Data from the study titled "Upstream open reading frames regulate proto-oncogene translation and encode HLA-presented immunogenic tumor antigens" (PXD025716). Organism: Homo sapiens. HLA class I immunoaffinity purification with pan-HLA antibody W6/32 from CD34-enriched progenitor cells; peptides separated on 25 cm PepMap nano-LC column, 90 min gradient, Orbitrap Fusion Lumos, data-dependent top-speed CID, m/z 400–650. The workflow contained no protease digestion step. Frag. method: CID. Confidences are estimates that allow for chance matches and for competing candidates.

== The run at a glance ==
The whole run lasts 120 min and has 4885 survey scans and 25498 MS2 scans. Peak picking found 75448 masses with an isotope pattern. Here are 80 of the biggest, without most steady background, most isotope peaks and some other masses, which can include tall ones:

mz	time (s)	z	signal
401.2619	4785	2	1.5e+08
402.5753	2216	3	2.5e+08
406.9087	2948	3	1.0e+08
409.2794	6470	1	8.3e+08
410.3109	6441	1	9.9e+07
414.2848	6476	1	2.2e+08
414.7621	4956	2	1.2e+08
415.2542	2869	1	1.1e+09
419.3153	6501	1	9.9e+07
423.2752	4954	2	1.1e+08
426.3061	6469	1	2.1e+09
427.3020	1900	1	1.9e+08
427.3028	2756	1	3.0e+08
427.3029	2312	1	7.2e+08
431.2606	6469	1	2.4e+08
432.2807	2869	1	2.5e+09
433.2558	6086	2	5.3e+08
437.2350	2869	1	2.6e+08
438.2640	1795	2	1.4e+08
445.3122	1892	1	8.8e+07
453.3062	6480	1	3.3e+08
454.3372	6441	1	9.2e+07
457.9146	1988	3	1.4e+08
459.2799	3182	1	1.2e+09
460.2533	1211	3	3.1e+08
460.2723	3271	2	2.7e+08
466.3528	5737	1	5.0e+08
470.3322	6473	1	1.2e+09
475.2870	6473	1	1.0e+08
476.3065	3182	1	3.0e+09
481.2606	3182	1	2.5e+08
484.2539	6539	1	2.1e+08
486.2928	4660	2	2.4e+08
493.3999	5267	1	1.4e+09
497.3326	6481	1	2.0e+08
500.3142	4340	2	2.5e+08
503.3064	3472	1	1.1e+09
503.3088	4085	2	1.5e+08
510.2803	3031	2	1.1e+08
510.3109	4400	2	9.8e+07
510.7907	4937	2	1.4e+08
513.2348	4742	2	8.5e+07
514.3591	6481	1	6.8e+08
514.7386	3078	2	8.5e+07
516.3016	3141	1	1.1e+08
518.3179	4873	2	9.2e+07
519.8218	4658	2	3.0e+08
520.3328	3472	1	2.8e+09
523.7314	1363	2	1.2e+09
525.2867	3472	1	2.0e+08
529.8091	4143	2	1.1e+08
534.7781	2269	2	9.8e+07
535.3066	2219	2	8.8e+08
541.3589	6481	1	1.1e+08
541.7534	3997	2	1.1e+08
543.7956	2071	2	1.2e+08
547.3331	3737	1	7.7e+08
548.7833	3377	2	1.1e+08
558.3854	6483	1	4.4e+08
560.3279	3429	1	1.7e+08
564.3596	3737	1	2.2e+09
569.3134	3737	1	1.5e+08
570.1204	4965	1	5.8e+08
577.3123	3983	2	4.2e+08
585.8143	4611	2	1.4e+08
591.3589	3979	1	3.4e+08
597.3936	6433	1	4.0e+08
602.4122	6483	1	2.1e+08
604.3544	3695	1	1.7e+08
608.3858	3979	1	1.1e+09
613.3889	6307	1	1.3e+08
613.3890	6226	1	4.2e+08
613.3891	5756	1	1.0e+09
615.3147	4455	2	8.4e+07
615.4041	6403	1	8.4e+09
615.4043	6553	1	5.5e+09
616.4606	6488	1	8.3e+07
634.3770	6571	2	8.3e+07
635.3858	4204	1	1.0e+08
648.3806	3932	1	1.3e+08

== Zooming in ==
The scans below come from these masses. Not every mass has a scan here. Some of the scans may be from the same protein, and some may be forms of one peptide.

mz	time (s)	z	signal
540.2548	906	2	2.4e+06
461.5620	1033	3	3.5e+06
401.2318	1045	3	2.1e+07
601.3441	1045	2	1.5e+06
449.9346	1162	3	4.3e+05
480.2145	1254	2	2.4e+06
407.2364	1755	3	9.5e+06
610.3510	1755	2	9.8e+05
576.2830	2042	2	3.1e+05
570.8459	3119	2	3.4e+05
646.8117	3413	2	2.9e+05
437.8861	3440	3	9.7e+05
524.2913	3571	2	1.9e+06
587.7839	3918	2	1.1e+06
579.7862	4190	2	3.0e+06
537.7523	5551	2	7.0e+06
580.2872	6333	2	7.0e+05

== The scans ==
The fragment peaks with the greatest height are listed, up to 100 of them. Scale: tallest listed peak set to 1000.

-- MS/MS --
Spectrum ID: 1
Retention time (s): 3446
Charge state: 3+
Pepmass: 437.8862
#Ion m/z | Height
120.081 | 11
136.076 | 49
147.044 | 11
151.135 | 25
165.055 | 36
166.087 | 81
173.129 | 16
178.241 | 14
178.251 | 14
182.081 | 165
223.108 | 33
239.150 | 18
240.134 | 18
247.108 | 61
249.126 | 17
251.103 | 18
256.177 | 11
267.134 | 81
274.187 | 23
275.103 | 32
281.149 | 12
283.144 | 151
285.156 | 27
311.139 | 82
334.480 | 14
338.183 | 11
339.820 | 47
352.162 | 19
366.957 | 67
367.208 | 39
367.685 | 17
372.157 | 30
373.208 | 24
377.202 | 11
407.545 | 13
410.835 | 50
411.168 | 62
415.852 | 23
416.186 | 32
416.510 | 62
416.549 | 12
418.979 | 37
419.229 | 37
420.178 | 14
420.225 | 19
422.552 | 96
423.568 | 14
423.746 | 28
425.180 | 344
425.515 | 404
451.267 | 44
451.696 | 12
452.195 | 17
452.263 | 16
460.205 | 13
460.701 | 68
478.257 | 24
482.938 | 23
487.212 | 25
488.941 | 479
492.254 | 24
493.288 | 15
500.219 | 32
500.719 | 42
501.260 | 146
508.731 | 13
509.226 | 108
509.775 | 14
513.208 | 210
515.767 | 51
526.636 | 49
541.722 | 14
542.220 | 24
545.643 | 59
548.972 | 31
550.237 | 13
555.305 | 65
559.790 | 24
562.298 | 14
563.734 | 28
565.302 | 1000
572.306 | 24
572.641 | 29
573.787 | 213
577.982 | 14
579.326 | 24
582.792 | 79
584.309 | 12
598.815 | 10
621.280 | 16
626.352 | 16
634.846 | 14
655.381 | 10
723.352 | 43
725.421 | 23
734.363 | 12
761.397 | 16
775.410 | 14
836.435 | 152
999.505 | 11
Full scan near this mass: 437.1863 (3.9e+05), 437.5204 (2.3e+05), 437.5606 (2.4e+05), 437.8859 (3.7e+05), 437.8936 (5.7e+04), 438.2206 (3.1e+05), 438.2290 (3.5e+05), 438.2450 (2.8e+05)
Proposed sequence: FYLKMKGDYF
ID confidence: 0.90
Source protein: 14-3-3 protein beta/alpha (YWHAB, P31946) (or a close relative)
What each peak is: b9²⁺ = 573.79; a2 = 283.14; y8²⁺ = 501.26; b2 = 311.14; y1 = 166.09; y9²⁺ = 582.79; Imm-Y = 136.08; y6-NH3²⁺ = 372.16; b8²⁺ = 492.25; Imm-F = 120.08
Probably co-isolated: WRYDLQIRY (3+, m/z 438.23): y1 = 182.08; y2 = 338.18; y3 = 451.27; y4 = 579.33; b4 = 621.28; b5 = 734.36

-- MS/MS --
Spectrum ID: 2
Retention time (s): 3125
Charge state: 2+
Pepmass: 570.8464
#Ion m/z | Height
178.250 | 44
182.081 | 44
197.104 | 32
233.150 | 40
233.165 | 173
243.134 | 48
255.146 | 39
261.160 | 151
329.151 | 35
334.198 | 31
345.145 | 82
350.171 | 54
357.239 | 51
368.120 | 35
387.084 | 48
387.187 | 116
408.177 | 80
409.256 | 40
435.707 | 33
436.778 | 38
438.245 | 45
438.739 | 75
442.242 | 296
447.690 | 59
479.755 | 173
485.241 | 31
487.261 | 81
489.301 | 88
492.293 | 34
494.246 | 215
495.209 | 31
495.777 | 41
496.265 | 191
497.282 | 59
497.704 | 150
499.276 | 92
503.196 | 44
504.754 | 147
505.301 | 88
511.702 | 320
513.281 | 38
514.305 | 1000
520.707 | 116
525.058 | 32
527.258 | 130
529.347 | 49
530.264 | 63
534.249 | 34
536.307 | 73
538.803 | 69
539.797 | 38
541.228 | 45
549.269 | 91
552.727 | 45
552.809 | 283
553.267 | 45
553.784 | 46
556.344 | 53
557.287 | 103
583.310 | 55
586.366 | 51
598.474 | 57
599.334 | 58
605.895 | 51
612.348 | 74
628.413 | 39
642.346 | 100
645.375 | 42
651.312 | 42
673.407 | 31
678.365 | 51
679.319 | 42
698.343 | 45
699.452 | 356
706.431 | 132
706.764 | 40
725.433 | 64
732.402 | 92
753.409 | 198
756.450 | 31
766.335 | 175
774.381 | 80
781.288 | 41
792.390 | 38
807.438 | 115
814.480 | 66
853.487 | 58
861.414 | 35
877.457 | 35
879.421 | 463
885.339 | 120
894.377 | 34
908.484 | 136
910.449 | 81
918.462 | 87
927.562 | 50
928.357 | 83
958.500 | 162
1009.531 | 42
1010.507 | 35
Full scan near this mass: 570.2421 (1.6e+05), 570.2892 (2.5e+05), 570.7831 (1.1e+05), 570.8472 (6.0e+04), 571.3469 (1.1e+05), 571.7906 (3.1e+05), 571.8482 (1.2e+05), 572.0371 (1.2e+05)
Proposed sequence: GRLDAVLQRI
ID confidence: 0.90
Source protein: Protein PML (PML, P29590)
What each peak is: y6 = 699.45; b4 = 442.24; b9²⁺ = 505.30; b6 = 612.35; y7 = 814.48; b7 = 725.43; b8 = 853.49; y8 = 927.56; y4 = 529.35; y5 = 628.41; b5 = 513.28; b2-NH3 = 197.10

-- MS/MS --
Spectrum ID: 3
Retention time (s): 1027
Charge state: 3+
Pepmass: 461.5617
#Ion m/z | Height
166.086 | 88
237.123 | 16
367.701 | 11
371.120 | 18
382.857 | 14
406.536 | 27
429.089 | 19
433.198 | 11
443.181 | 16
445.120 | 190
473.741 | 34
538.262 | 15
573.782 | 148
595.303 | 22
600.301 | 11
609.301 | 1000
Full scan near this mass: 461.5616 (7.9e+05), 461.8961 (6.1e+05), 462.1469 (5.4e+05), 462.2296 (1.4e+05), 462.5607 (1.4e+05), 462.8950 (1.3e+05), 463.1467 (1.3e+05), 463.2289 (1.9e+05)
Proposed sequence: FRHRHPDEAAF
ID confidence: 0.99
Source protein: Fibrinogen alpha chain (FGA, P02671)
What each peak is: b10²⁺ = 609.30; b9²⁺ = 573.78; y1 = 166.09; b7²⁺ = 473.74; y2 = 237.12; b8²⁺ = 538.26; b5²⁺ = 367.70

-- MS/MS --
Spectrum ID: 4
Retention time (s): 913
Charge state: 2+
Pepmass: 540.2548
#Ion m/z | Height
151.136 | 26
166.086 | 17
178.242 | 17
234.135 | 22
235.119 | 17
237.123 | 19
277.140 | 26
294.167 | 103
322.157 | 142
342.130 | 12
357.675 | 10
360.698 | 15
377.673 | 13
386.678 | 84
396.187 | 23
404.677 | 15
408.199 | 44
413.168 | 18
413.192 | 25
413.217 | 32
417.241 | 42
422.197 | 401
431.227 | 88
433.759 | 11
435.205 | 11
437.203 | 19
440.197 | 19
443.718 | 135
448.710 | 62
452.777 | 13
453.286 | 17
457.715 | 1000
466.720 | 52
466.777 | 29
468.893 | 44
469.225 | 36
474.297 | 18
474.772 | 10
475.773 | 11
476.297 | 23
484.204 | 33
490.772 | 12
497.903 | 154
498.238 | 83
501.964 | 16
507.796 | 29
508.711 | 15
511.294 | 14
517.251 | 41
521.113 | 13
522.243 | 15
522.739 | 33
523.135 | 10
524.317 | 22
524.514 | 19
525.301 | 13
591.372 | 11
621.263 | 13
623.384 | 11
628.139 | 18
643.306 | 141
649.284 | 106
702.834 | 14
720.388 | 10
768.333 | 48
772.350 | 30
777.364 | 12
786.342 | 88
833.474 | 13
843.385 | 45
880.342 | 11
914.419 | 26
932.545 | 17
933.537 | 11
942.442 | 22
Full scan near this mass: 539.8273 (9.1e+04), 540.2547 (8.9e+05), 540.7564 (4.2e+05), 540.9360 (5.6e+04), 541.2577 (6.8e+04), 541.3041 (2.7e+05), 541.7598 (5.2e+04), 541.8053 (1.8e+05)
Against scan 3, this peptide measures about 303.17 Da lighter. The peaks in common include scan 3's y1 and y2. Shifted by that mass, divided by the ion's charge: scan 3's b7²⁺ to 322.16 (b5²⁺ here), b8²⁺ to 386.68 (b6²⁺ here), b9²⁺ to 422.20 (b7²⁺ here), b10²⁺ to 457.72 (b8²⁺ here).
Proposed sequence: HRHPDEAAF
ID confidence: 0.99
Source protein: Fibrinogen alpha chain (FGA, P02671)
What each peak is: b8²⁺ = 457.72; b7²⁺ = 422.20; b5²⁺ = 322.16; b5 = 643.31; y6 = 649.28; b2 = 294.17; b3 = 431.23; y7 = 786.34; b6²⁺ = 386.68; b8-H2O²⁺ = 448.71; y7-H2O = 768.33; b7 = 843.39; PDEAA internal = 484.20; b3-H2O = 413.22; b6 = 772.35; b8 = 914.42; b2-NH3 = 277.14; b7-H2O²⁺ = 413.19; y8 = 942.44; y2 = 237.12; y4 = 437.20; PDEA internal = 413.17; HP internal = 235.12; y1 = 166.09; b6-H2O²⁺ = 377.67; PDE internal = 342.13

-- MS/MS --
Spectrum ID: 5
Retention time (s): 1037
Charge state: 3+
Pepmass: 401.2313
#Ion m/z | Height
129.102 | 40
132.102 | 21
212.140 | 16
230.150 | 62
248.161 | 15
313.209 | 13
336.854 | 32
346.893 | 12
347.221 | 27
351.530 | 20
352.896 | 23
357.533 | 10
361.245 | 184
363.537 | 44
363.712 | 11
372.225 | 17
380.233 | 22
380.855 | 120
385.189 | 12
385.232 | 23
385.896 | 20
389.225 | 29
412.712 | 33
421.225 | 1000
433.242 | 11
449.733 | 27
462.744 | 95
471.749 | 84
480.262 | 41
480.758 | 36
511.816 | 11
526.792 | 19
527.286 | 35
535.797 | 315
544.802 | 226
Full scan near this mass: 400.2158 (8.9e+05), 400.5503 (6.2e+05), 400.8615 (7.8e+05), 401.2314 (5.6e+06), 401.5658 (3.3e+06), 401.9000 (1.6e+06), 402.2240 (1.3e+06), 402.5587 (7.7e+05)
Proposed sequence: RRHIYDTKL
ID confidence: 0.99
Source protein: Calponin-2 (CNN2, Q99439)
What each peak is: b6²⁺ = 421.23; b8²⁺ = 535.80; y3 = 361.25; b7-H2O²⁺ = 462.74; b7²⁺ = 471.75; TK internal = 230.15; b8-NH3²⁺ = 527.29; b6-NH3²⁺ = 412.71; y1 = 132.10; b8-H2O²⁺ = 526.79; TK-H2O internal = 212.14; b2 = 313.21; b3-NH3 = 433.24; b5²⁺ = 363.71

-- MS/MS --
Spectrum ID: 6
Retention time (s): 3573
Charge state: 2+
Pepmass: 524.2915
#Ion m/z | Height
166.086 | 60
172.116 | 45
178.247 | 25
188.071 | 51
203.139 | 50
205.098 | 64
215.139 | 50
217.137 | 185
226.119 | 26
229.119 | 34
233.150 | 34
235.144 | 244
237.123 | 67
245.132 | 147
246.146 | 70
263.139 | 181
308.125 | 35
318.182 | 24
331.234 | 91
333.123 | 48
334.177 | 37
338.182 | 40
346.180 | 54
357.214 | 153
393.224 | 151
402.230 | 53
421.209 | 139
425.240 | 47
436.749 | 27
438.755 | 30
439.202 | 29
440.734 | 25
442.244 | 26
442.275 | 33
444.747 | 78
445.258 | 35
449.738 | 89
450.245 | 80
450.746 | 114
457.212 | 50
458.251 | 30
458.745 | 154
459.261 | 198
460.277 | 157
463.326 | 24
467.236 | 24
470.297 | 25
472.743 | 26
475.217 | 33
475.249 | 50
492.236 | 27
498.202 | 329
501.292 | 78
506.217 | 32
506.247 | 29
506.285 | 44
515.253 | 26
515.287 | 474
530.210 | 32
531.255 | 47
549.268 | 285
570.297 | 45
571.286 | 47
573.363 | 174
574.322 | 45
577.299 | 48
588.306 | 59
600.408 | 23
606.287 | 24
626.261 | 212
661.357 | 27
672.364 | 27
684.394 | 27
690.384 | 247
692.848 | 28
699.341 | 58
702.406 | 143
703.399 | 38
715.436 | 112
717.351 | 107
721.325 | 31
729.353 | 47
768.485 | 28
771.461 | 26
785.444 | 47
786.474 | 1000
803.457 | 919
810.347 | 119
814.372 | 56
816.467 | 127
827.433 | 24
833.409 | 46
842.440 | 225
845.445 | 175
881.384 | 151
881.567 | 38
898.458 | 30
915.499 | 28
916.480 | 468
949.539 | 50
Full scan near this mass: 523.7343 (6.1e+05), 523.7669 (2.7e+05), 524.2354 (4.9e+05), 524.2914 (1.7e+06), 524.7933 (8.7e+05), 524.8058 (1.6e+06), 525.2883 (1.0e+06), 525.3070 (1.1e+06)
Proposed sequence: MLTELEKAL
ID confidence: 0.99
Source protein: Protein S100-A8 (S100A8, P05109)
What each peak is: y7 = 803.46; parent-H2O²⁺ = 515.29; b8 = 916.48; a2 = 217.14; b7 = 845.45; y5 = 573.36; y4 = 460.28; b8²⁺ = 458.75; y7-H2O²⁺ = 393.22; b2 = 245.13; y6 = 702.41; b6 = 717.35; y3 = 331.23; b8-H2O²⁺ = 449.74; b5 = 588.31; b6-H2O = 699.34; b3 = 346.18; y7²⁺ = 402.23; y2 = 203.14; b4-H2O = 457.21; y7-H2O = 785.44; b5-H2O = 570.30; y6-H2O = 684.39; a3 = 318.18; b7-H2O = 827.43
Probably co-isolated: VYADKLLNI (2+, m/z 524.81): y2 = 246.15; b2 = 263.14; b3 = 334.18; b5 = 577.30; y5 = 600.41; b6 = 690.38; y6 = 715.44; y7 = 786.47; y8 = 949.54

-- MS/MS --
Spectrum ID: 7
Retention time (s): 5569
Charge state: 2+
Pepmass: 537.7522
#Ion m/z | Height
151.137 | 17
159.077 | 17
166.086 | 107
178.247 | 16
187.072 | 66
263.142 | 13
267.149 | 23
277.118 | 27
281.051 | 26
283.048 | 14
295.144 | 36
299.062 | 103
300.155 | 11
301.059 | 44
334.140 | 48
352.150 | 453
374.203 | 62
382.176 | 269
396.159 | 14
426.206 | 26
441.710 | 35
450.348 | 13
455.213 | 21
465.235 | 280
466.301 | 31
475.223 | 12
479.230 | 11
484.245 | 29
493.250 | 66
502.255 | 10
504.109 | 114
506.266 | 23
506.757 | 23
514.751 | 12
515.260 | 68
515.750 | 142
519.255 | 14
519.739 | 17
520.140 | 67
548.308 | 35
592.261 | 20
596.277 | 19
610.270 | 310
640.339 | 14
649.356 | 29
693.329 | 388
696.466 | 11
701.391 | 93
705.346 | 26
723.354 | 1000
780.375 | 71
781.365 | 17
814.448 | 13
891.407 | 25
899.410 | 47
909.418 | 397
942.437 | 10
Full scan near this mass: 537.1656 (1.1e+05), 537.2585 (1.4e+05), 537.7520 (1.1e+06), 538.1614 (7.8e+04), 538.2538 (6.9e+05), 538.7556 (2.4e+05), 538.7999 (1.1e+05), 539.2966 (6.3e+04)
Proposed sequence: FFSPMLGEF
ID confidence: 0.99
Source protein: Fibrinogen alpha chain (FGA, P02671)
What each peak is: b6 = 723.35; y3 = 352.15; b8 = 909.42; y6 = 693.33; b5 = 610.27; y4 = 465.24; b3 = 382.18; y1 = 166.09; b7 = 780.38; GE internal = 187.07; y3-H2O = 334.14; b2 = 295.14; y2-H2O = 277.12; b6-H2O = 705.35; b8-H2O = 891.41; a2 = 267.15; b5-H2O = 592.26; y5 = 596.28; GE-CO internal = 159.08; b4 = 479.23; LGE internal = 300.16

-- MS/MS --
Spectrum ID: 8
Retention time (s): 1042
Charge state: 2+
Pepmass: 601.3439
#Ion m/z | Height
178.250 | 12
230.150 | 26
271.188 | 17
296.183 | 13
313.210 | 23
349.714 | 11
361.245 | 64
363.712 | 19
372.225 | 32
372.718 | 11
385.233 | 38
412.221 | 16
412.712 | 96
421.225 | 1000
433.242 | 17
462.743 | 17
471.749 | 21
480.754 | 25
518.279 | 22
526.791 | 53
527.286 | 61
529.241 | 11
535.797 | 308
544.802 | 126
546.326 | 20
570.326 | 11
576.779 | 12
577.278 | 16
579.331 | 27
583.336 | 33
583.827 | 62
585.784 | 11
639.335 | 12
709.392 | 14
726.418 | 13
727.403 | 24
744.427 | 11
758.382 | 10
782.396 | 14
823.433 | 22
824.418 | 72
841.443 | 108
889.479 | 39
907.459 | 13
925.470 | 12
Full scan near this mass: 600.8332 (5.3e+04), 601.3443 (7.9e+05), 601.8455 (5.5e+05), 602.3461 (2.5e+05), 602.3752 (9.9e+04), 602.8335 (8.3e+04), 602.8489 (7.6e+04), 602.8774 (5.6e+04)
Same neutral mass as scan 5, at another charge and at about the same time. Shared peaks include scan 5's b2, b5²⁺, b6²⁺, b7²⁺, b8²⁺ and y3.
Proposed sequence: RRHIYDTKL
ID confidence: 0.99
Source protein: Calponin-2 (CNN2, Q99439)
What each peak is: b6²⁺ = 421.23; b8²⁺ = 535.80; b6 = 841.44; b6-NH3²⁺ = 412.71; b6-NH3 = 824.42; y3 = 361.25; b8-NH3²⁺ = 527.29; b8-H2O²⁺ = 526.79; y7 = 889.48; TK internal = 230.15; b2 = 313.21; b6-H2O = 823.43; b7²⁺ = 471.75; b4-NH3 = 546.33; b5²⁺ = 363.71; b3-NH3 = 433.24; b7-H2O²⁺ = 462.74; b6-H2O²⁺ = 412.22; b5-NH3 = 709.39; b5 = 726.42; b2-NH3 = 296.18; b7-NH3 = 925.47; y5 = 639.34; HIYD internal = 529.24

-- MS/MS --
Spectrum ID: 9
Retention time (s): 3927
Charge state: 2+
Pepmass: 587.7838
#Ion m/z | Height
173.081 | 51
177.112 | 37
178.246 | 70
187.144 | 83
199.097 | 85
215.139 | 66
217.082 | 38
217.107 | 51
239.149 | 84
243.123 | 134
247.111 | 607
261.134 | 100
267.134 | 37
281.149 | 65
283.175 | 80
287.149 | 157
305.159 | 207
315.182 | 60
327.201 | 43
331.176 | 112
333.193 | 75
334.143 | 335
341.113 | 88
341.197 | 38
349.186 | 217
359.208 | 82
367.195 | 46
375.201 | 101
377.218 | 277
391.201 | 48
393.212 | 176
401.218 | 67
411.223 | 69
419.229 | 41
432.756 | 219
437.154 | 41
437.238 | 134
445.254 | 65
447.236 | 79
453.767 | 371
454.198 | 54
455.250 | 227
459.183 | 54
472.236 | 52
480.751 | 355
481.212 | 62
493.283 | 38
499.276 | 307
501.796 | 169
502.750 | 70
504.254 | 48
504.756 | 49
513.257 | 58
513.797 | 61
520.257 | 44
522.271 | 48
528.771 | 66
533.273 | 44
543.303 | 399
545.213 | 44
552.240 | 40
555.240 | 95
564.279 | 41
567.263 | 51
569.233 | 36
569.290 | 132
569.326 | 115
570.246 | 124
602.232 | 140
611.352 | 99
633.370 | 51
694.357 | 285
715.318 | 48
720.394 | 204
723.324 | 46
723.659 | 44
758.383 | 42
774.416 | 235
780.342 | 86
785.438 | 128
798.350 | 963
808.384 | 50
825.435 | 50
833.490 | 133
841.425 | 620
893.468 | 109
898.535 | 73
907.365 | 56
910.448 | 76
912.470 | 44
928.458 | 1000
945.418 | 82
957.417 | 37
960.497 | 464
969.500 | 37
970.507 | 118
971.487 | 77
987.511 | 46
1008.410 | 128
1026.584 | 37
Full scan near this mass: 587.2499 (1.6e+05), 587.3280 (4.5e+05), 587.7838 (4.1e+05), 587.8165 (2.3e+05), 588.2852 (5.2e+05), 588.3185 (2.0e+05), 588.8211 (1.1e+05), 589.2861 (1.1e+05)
Proposed sequence: KTFP[Oxidation]GFFSPM
ID confidence: 0.90
Source protein: Fibrinogen alpha chain (FGA, P02671)
What each peak is: b8 = 928.46; y7 = 798.35; b7 = 841.43; y2 = 247.11; y3 = 334.14; b6 = 694.36; b3 = 377.22; y7-H2O = 780.34; y8 = 945.42; b3-H2O = 359.21; b8-H2O = 910.45; y4 = 481.21; b9²⁺ = 513.26; b9-H2O²⁺ 13C = 504.76; b9-H2O²⁺ = 504.25

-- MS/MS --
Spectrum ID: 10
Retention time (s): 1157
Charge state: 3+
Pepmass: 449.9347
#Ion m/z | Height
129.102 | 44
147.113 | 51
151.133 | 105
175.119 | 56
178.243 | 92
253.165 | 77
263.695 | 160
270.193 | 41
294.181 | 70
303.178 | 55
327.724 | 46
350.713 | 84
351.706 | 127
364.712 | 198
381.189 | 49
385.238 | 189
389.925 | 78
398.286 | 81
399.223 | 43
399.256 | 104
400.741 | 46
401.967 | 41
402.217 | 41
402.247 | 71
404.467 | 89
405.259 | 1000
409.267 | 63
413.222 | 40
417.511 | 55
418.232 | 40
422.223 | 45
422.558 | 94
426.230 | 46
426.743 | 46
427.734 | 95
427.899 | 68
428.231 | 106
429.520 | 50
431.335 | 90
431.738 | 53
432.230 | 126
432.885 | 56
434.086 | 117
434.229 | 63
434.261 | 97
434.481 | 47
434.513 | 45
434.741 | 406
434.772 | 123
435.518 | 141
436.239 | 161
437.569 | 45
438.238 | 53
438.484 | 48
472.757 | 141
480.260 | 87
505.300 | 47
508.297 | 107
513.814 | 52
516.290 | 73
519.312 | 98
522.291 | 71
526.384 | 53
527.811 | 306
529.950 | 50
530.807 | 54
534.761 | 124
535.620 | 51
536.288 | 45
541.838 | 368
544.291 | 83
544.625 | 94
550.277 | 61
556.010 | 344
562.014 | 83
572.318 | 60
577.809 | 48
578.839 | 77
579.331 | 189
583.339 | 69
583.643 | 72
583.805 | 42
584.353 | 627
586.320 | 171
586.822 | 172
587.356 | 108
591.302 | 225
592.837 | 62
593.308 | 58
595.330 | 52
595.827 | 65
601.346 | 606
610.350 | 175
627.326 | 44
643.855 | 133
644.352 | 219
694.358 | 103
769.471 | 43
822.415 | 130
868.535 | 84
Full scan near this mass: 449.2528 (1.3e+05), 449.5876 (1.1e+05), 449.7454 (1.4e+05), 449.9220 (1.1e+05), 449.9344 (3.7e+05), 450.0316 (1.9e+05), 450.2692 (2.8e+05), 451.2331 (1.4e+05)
Proposed sequence: IRKKGADVWFK
ID confidence: 0.99
Source protein: Protein S100-A8 (S100A8, P05109)
What each peak is: b10²⁺ = 601.35; b9²⁺ = 527.81; y4 = 579.33; b7²⁺ = 385.24; b4²⁺ = 263.70; y7 = 822.42; b8²⁺ = 434.77; y5 = 694.36; y3 = 480.26; b8 = 868.54; b3 = 398.29; b2-NH3 = 253.17; y2 = 294.18; b10-NH3²⁺ = 592.84; y9-H2O²⁺ = 530.81; b4 = 526.38; y1 = 147.11; b6²⁺ = 327.72; y1-H2O = 129.10; b7 = 769.47; b2 = 270.19

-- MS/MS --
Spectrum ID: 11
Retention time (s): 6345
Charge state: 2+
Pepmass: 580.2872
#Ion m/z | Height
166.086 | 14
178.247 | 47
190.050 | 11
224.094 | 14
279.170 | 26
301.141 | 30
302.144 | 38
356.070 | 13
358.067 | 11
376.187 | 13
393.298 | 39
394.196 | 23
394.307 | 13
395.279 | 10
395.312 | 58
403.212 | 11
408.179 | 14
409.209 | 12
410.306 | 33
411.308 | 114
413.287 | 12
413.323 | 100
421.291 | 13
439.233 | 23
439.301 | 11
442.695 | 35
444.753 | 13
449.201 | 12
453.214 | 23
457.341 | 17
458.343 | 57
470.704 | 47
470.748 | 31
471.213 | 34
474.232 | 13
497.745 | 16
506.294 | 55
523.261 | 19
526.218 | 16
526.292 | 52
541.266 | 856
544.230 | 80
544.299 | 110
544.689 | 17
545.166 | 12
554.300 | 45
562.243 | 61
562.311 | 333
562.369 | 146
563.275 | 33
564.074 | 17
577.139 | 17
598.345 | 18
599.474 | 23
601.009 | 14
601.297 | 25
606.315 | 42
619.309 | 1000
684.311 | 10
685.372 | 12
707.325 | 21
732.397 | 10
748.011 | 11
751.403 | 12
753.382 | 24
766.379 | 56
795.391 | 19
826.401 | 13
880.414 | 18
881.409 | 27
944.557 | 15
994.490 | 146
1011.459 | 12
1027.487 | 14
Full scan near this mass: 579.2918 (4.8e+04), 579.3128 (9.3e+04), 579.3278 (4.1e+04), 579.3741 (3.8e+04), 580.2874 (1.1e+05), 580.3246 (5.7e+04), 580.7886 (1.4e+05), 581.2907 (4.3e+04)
Proposed sequence: VYADGIFDLF
ID confidence: 0.99
Source protein: Choline-phosphate cytidylyltransferase A (PCYT1A, P49585) (or a close relative)
What each peak is: b6 = 619.31; y4 = 541.27; b9 = 994.49; b7 = 766.38; b8 = 881.41; y2 = 279.17; b6-H2O = 601.30; y3 = 394.20; y4-H2O = 523.26; y1 = 166.09; y7 = 826.40; y3-H2O = 376.19; b4 = 449.20

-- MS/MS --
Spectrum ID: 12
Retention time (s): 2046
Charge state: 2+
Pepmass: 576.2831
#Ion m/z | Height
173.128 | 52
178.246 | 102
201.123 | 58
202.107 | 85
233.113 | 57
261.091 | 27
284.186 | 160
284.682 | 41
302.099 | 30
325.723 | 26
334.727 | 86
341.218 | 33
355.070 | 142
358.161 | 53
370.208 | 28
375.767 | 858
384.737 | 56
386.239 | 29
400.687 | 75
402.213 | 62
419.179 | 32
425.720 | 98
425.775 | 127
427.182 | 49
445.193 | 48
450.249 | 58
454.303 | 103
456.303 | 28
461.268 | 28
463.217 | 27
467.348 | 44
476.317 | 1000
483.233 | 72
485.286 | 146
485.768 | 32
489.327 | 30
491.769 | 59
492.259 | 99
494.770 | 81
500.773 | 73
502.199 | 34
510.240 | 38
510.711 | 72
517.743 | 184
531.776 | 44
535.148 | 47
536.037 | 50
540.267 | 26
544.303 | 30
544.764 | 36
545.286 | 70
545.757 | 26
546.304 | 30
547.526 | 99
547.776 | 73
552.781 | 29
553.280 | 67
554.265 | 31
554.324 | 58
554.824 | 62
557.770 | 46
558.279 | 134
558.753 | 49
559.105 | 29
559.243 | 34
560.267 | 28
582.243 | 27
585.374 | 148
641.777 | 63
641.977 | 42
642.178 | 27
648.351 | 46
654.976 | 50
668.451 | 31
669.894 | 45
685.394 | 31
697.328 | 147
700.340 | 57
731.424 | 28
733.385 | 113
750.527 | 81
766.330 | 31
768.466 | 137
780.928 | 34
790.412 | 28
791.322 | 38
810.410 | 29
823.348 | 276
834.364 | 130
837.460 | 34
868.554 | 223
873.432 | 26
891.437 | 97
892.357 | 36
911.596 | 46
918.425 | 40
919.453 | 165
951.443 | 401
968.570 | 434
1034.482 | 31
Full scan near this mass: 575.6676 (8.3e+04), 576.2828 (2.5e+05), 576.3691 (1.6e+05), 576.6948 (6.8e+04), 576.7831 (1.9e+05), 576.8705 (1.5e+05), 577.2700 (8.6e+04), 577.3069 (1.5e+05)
Proposed sequence: SIKGPSYGEDV
ID confidence: 0.99
Source protein: Protein PML (PML, P29590)
What each peak is: y9 = 951.44; y8 = 823.35; b10²⁺ = 517.74; b9 = 919.45; b7 = 733.39; b2 = 201.12; y2 = 233.11; a2 = 173.13; y4 = 419.18; b10 = 1034.48; y7 = 766.33; b4 = 386.24; b8 = 790.41; y5 = 582.24

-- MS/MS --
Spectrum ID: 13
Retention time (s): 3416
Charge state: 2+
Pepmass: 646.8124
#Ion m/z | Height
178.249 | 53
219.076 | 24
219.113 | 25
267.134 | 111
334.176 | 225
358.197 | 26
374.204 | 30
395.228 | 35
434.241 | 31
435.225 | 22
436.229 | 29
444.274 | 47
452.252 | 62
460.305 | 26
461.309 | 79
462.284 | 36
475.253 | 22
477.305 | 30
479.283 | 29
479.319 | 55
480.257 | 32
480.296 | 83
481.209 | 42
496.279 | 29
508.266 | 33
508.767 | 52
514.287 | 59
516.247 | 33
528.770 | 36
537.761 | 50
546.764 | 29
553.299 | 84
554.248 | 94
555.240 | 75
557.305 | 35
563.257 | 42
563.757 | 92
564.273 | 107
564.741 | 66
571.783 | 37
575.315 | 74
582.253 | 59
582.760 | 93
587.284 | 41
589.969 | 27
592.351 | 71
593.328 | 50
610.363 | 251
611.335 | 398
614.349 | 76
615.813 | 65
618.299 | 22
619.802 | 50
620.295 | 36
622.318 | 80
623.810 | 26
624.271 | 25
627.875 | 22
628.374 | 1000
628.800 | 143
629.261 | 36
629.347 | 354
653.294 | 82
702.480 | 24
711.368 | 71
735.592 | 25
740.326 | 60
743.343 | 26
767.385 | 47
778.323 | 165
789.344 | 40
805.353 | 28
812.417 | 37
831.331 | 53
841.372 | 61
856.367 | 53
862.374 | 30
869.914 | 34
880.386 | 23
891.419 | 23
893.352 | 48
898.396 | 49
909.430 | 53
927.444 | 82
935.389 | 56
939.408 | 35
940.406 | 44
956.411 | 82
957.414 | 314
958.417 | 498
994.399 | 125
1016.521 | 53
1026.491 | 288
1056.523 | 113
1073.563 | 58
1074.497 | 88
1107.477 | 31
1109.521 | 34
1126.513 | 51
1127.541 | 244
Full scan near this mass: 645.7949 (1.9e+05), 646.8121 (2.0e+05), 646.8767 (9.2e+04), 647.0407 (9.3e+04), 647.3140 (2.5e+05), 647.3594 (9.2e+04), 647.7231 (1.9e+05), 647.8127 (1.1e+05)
Proposed sequence: AFFDTASTGKTF
ID confidence: 0.99
Source protein: Fibrinogen alpha chain (FGA, P02671)
What each peak is: b10 = 1026.49; b11 = 1127.54; y2 = 267.13; b11²⁺ = 564.27; y5 = 553.30; b6 = 653.29; y9 = 927.44; y6-H2O = 622.32; y7 = 711.37; y4 = 452.25; b8 = 841.37; b7 = 740.33; b5 = 582.25; y9-H2O = 909.43; y10²⁺ = 537.76; b9 = 898.40; b4 = 481.21; y8 = 812.42; y3 = 395.23; b11-H2O = 1109.52; y4-H2O = 434.24; STGK internal = 374.20; b2 = 219.11; b9-H2O = 880.39; y4-NH3 = 435.23

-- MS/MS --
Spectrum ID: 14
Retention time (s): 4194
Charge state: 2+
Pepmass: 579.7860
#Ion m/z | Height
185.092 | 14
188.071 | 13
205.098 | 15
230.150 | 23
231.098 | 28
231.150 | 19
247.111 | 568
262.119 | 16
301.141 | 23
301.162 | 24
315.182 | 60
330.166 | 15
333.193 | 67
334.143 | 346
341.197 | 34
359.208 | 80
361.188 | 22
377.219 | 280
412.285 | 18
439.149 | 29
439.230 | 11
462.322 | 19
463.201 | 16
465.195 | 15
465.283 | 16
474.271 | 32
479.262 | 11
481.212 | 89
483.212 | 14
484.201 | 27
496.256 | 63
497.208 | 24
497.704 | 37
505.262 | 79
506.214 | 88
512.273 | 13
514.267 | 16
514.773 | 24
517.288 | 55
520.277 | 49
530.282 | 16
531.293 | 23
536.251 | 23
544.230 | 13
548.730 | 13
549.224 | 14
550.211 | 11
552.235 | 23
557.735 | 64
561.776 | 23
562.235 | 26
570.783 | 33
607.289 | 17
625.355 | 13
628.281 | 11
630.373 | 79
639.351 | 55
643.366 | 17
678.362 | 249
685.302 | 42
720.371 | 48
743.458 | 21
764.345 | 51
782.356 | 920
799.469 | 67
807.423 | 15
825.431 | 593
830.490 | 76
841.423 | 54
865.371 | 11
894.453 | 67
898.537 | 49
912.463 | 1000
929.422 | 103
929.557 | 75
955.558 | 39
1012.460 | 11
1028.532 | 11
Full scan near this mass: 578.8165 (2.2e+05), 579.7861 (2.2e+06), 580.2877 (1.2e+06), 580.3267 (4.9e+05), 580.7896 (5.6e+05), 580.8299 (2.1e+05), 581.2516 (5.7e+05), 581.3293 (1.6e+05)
Relative to scan 9, this peptide measures about 16.00 Da lighter. Recurring here: that scan's b3, y2, y3 and y4. Shifted by that mass, divided by the ion's charge: scan 9's b6 to 678.36, b7 to 825.43, b8 to 912.46, b9²⁺ to 505.26, y7 to 782.36.
Proposed sequence: KTFPGFFSPM
ID confidence: 0.99
Source protein: Fibrinogen alpha chain (FGA, P02671)
What each peak is: b8 = 912.46; y7 = 782.36; b7 = 825.43; y2 = 247.11; y3 = 334.14; b3 = 377.22; b6 = 678.36; y8 = 929.42; y4 = 481.21; b3-H2O = 359.21; b9²⁺ = 505.26; b8-H2O = 894.45; b9-H2O²⁺ = 496.26; y7-H2O = 764.35; y6 = 685.30; parent-H2O²⁺ = 570.78; b4 = 474.27; PGFFS internal = 536.25; b2 = 230.15; b5 = 531.29; y4-H2O = 463.20; b5-NH3 = 514.27; b7-H2O = 807.42; SP internal = 185.09; y5 = 628.28; y9-H2O = 1012.46
Probably co-isolated: TEVSLLRVGW (2+, m/z 580.33): y1 = 205.10; b2 = 231.10; y2 = 262.12; b3 = 330.17; y3 = 361.19; y4 = 517.29; b5 = 530.28; y5 = 630.37; b6 = 643.37; y6 = 743.46; b7 = 799.47; y7 = 830.49; b8 = 898.54; y8 = 929.56; b9 = 955.56

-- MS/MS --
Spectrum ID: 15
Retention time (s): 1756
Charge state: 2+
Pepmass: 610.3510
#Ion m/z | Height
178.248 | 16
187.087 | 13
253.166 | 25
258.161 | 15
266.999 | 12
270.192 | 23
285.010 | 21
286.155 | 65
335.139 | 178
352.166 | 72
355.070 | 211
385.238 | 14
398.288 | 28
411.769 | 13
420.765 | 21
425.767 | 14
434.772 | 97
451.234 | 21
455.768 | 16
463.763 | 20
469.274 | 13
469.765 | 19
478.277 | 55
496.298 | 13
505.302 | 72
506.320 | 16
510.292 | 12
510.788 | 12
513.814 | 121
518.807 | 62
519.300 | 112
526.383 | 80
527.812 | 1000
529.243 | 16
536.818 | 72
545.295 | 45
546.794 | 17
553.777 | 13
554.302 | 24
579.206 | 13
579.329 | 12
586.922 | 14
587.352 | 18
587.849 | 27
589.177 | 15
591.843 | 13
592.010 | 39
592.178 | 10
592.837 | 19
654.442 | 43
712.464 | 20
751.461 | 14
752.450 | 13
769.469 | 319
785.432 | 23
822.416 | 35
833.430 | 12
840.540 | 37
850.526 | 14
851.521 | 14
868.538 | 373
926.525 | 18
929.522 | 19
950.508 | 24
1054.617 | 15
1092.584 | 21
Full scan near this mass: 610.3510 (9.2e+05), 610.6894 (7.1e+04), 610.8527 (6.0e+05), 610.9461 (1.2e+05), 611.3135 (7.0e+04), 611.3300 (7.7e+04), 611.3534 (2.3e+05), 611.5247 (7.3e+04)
Compared with scan 10, the neutral mass is about 128.09 Da lighter. The peaks in common include scan 10's b2, b3, b4, b7, b7²⁺, b8, b8²⁺ and b9²⁺. Moved by the same mass: scan 10's y3 to 352.17 (y2 here), y4 to 451.23 (y3 here).
Proposed sequence: IRKKGADVWF
ID confidence: 0.99
Source protein: Protein S100-A8 (S100A8, P05109)
What each peak is: b9²⁺ = 527.81; b8 = 868.54; b7 = 769.47; b9-NH3²⁺ = 519.30; b8²⁺ = 434.77; b4 = 526.38; y2 = 352.17; VW internal = 286.16; b9-H2O²⁺ = 518.81; y9-NH3²⁺ = 545.30; b6 = 654.44; a8 = 840.54; y7 = 822.42; b3 = 398.29; b2-NH3 = 253.17; y8 = 950.51; b2 = 270.19; y3 = 451.23; VW-CO internal = 258.16; b9 = 1054.62; b7²⁺ = 385.24; b8-H2O = 850.53; b8-H2O²⁺ = 425.77; b7-H2O = 751.46

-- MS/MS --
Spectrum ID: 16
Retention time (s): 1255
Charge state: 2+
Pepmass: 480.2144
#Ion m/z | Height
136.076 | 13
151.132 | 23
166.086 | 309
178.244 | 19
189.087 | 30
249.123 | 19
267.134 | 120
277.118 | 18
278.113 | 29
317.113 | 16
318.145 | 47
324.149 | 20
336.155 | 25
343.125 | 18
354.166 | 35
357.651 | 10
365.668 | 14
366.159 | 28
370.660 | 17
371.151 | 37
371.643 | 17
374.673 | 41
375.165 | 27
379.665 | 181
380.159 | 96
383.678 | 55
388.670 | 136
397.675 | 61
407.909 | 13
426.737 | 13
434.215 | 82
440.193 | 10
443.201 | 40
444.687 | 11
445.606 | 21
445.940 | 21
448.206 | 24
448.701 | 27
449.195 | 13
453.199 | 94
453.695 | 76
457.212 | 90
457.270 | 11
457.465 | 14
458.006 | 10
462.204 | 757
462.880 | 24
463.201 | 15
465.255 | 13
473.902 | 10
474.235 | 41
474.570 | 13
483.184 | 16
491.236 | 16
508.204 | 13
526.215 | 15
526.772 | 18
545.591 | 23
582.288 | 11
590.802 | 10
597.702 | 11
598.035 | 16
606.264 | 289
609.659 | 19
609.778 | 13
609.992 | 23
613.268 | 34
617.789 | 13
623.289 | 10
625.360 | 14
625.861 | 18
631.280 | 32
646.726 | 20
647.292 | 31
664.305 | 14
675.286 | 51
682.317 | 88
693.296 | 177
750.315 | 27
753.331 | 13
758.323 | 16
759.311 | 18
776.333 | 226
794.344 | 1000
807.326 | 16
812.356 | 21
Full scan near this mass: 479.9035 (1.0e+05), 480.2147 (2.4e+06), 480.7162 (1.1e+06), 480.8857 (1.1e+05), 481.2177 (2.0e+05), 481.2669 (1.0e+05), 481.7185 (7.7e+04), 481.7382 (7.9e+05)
Proposed sequence: YNRGDSTF
ID confidence: 0.99
Source protein: Fibrinogen alpha chain (FGA, P02671)
What each peak is: b7 = 794.34; y1 = 166.09; b5 = 606.26; b7-H2O = 776.33; b6 = 693.30; b7-H2O²⁺ = 388.67; y2 = 267.13; y6 = 682.32; b3 = 434.22; b7²⁺ = 397.68; b6-H2O = 675.29; NRGD internal = 443.20; y3 = 354.17; ST internal = 189.09; b2 = 278.11; y3-H2O = 336.16; y2-H2O = 249.12; b4 = 491.24; y5 = 526.22; y6-H2O = 664.31; Imm-Y = 136.08; y5-H2O = 508.20

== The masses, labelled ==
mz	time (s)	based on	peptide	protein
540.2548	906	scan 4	HRHPDEAAF	FGA
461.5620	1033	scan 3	FRHRHPDEAAF	FGA
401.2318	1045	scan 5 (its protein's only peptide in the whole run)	RRHIYDTKL	CNN2 (rests on one peptide)
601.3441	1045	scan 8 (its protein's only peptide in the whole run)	RRHIYDTKL	CNN2 (rests on one peptide)
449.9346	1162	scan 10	IRKKGADVWFK	S100A8
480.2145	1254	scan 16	YNRGDSTF	FGA
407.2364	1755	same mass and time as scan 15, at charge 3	IRKKGADVWF	S100A8
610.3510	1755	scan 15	IRKKGADVWF	S100A8
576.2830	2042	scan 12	SIKGPSYGEDV	PML
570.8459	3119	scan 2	GRLDAVLQRI	PML
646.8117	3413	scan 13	AFFDTASTGKTF	FGA
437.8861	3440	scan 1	FYLKMKGDYF	YWHAB (or a close relative)
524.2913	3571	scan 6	MLTELEKAL	S100A8
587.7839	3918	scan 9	KTFP[Oxidation]GFFSPM	FGA
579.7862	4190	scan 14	KTFPGFFSPM	FGA
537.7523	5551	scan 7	FFSPMLGEF	FGA
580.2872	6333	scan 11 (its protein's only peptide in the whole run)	VYADGIFDLF	PCYT1A (or a close relative) (rests on one peptide)

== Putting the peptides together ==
- Scans 2 and 12: 2 peptides of Protein PML (PML, P29590). These scans cover residues 317-326 and 458-468 of its 882 residues.
- Scans 3, 4, 7, 9, 13, 14 and 16: 6 peptides of Fibrinogen alpha chain (FGA, P02671). These scans cover residues 509-540 and 589-596 of its 866 residues.
- Scans 6, 10 and 15: 3 peptides of Protein S100-A8 (S100A8, P05109). These scans cover residues 1-9 and 46-56 of its 93 residues.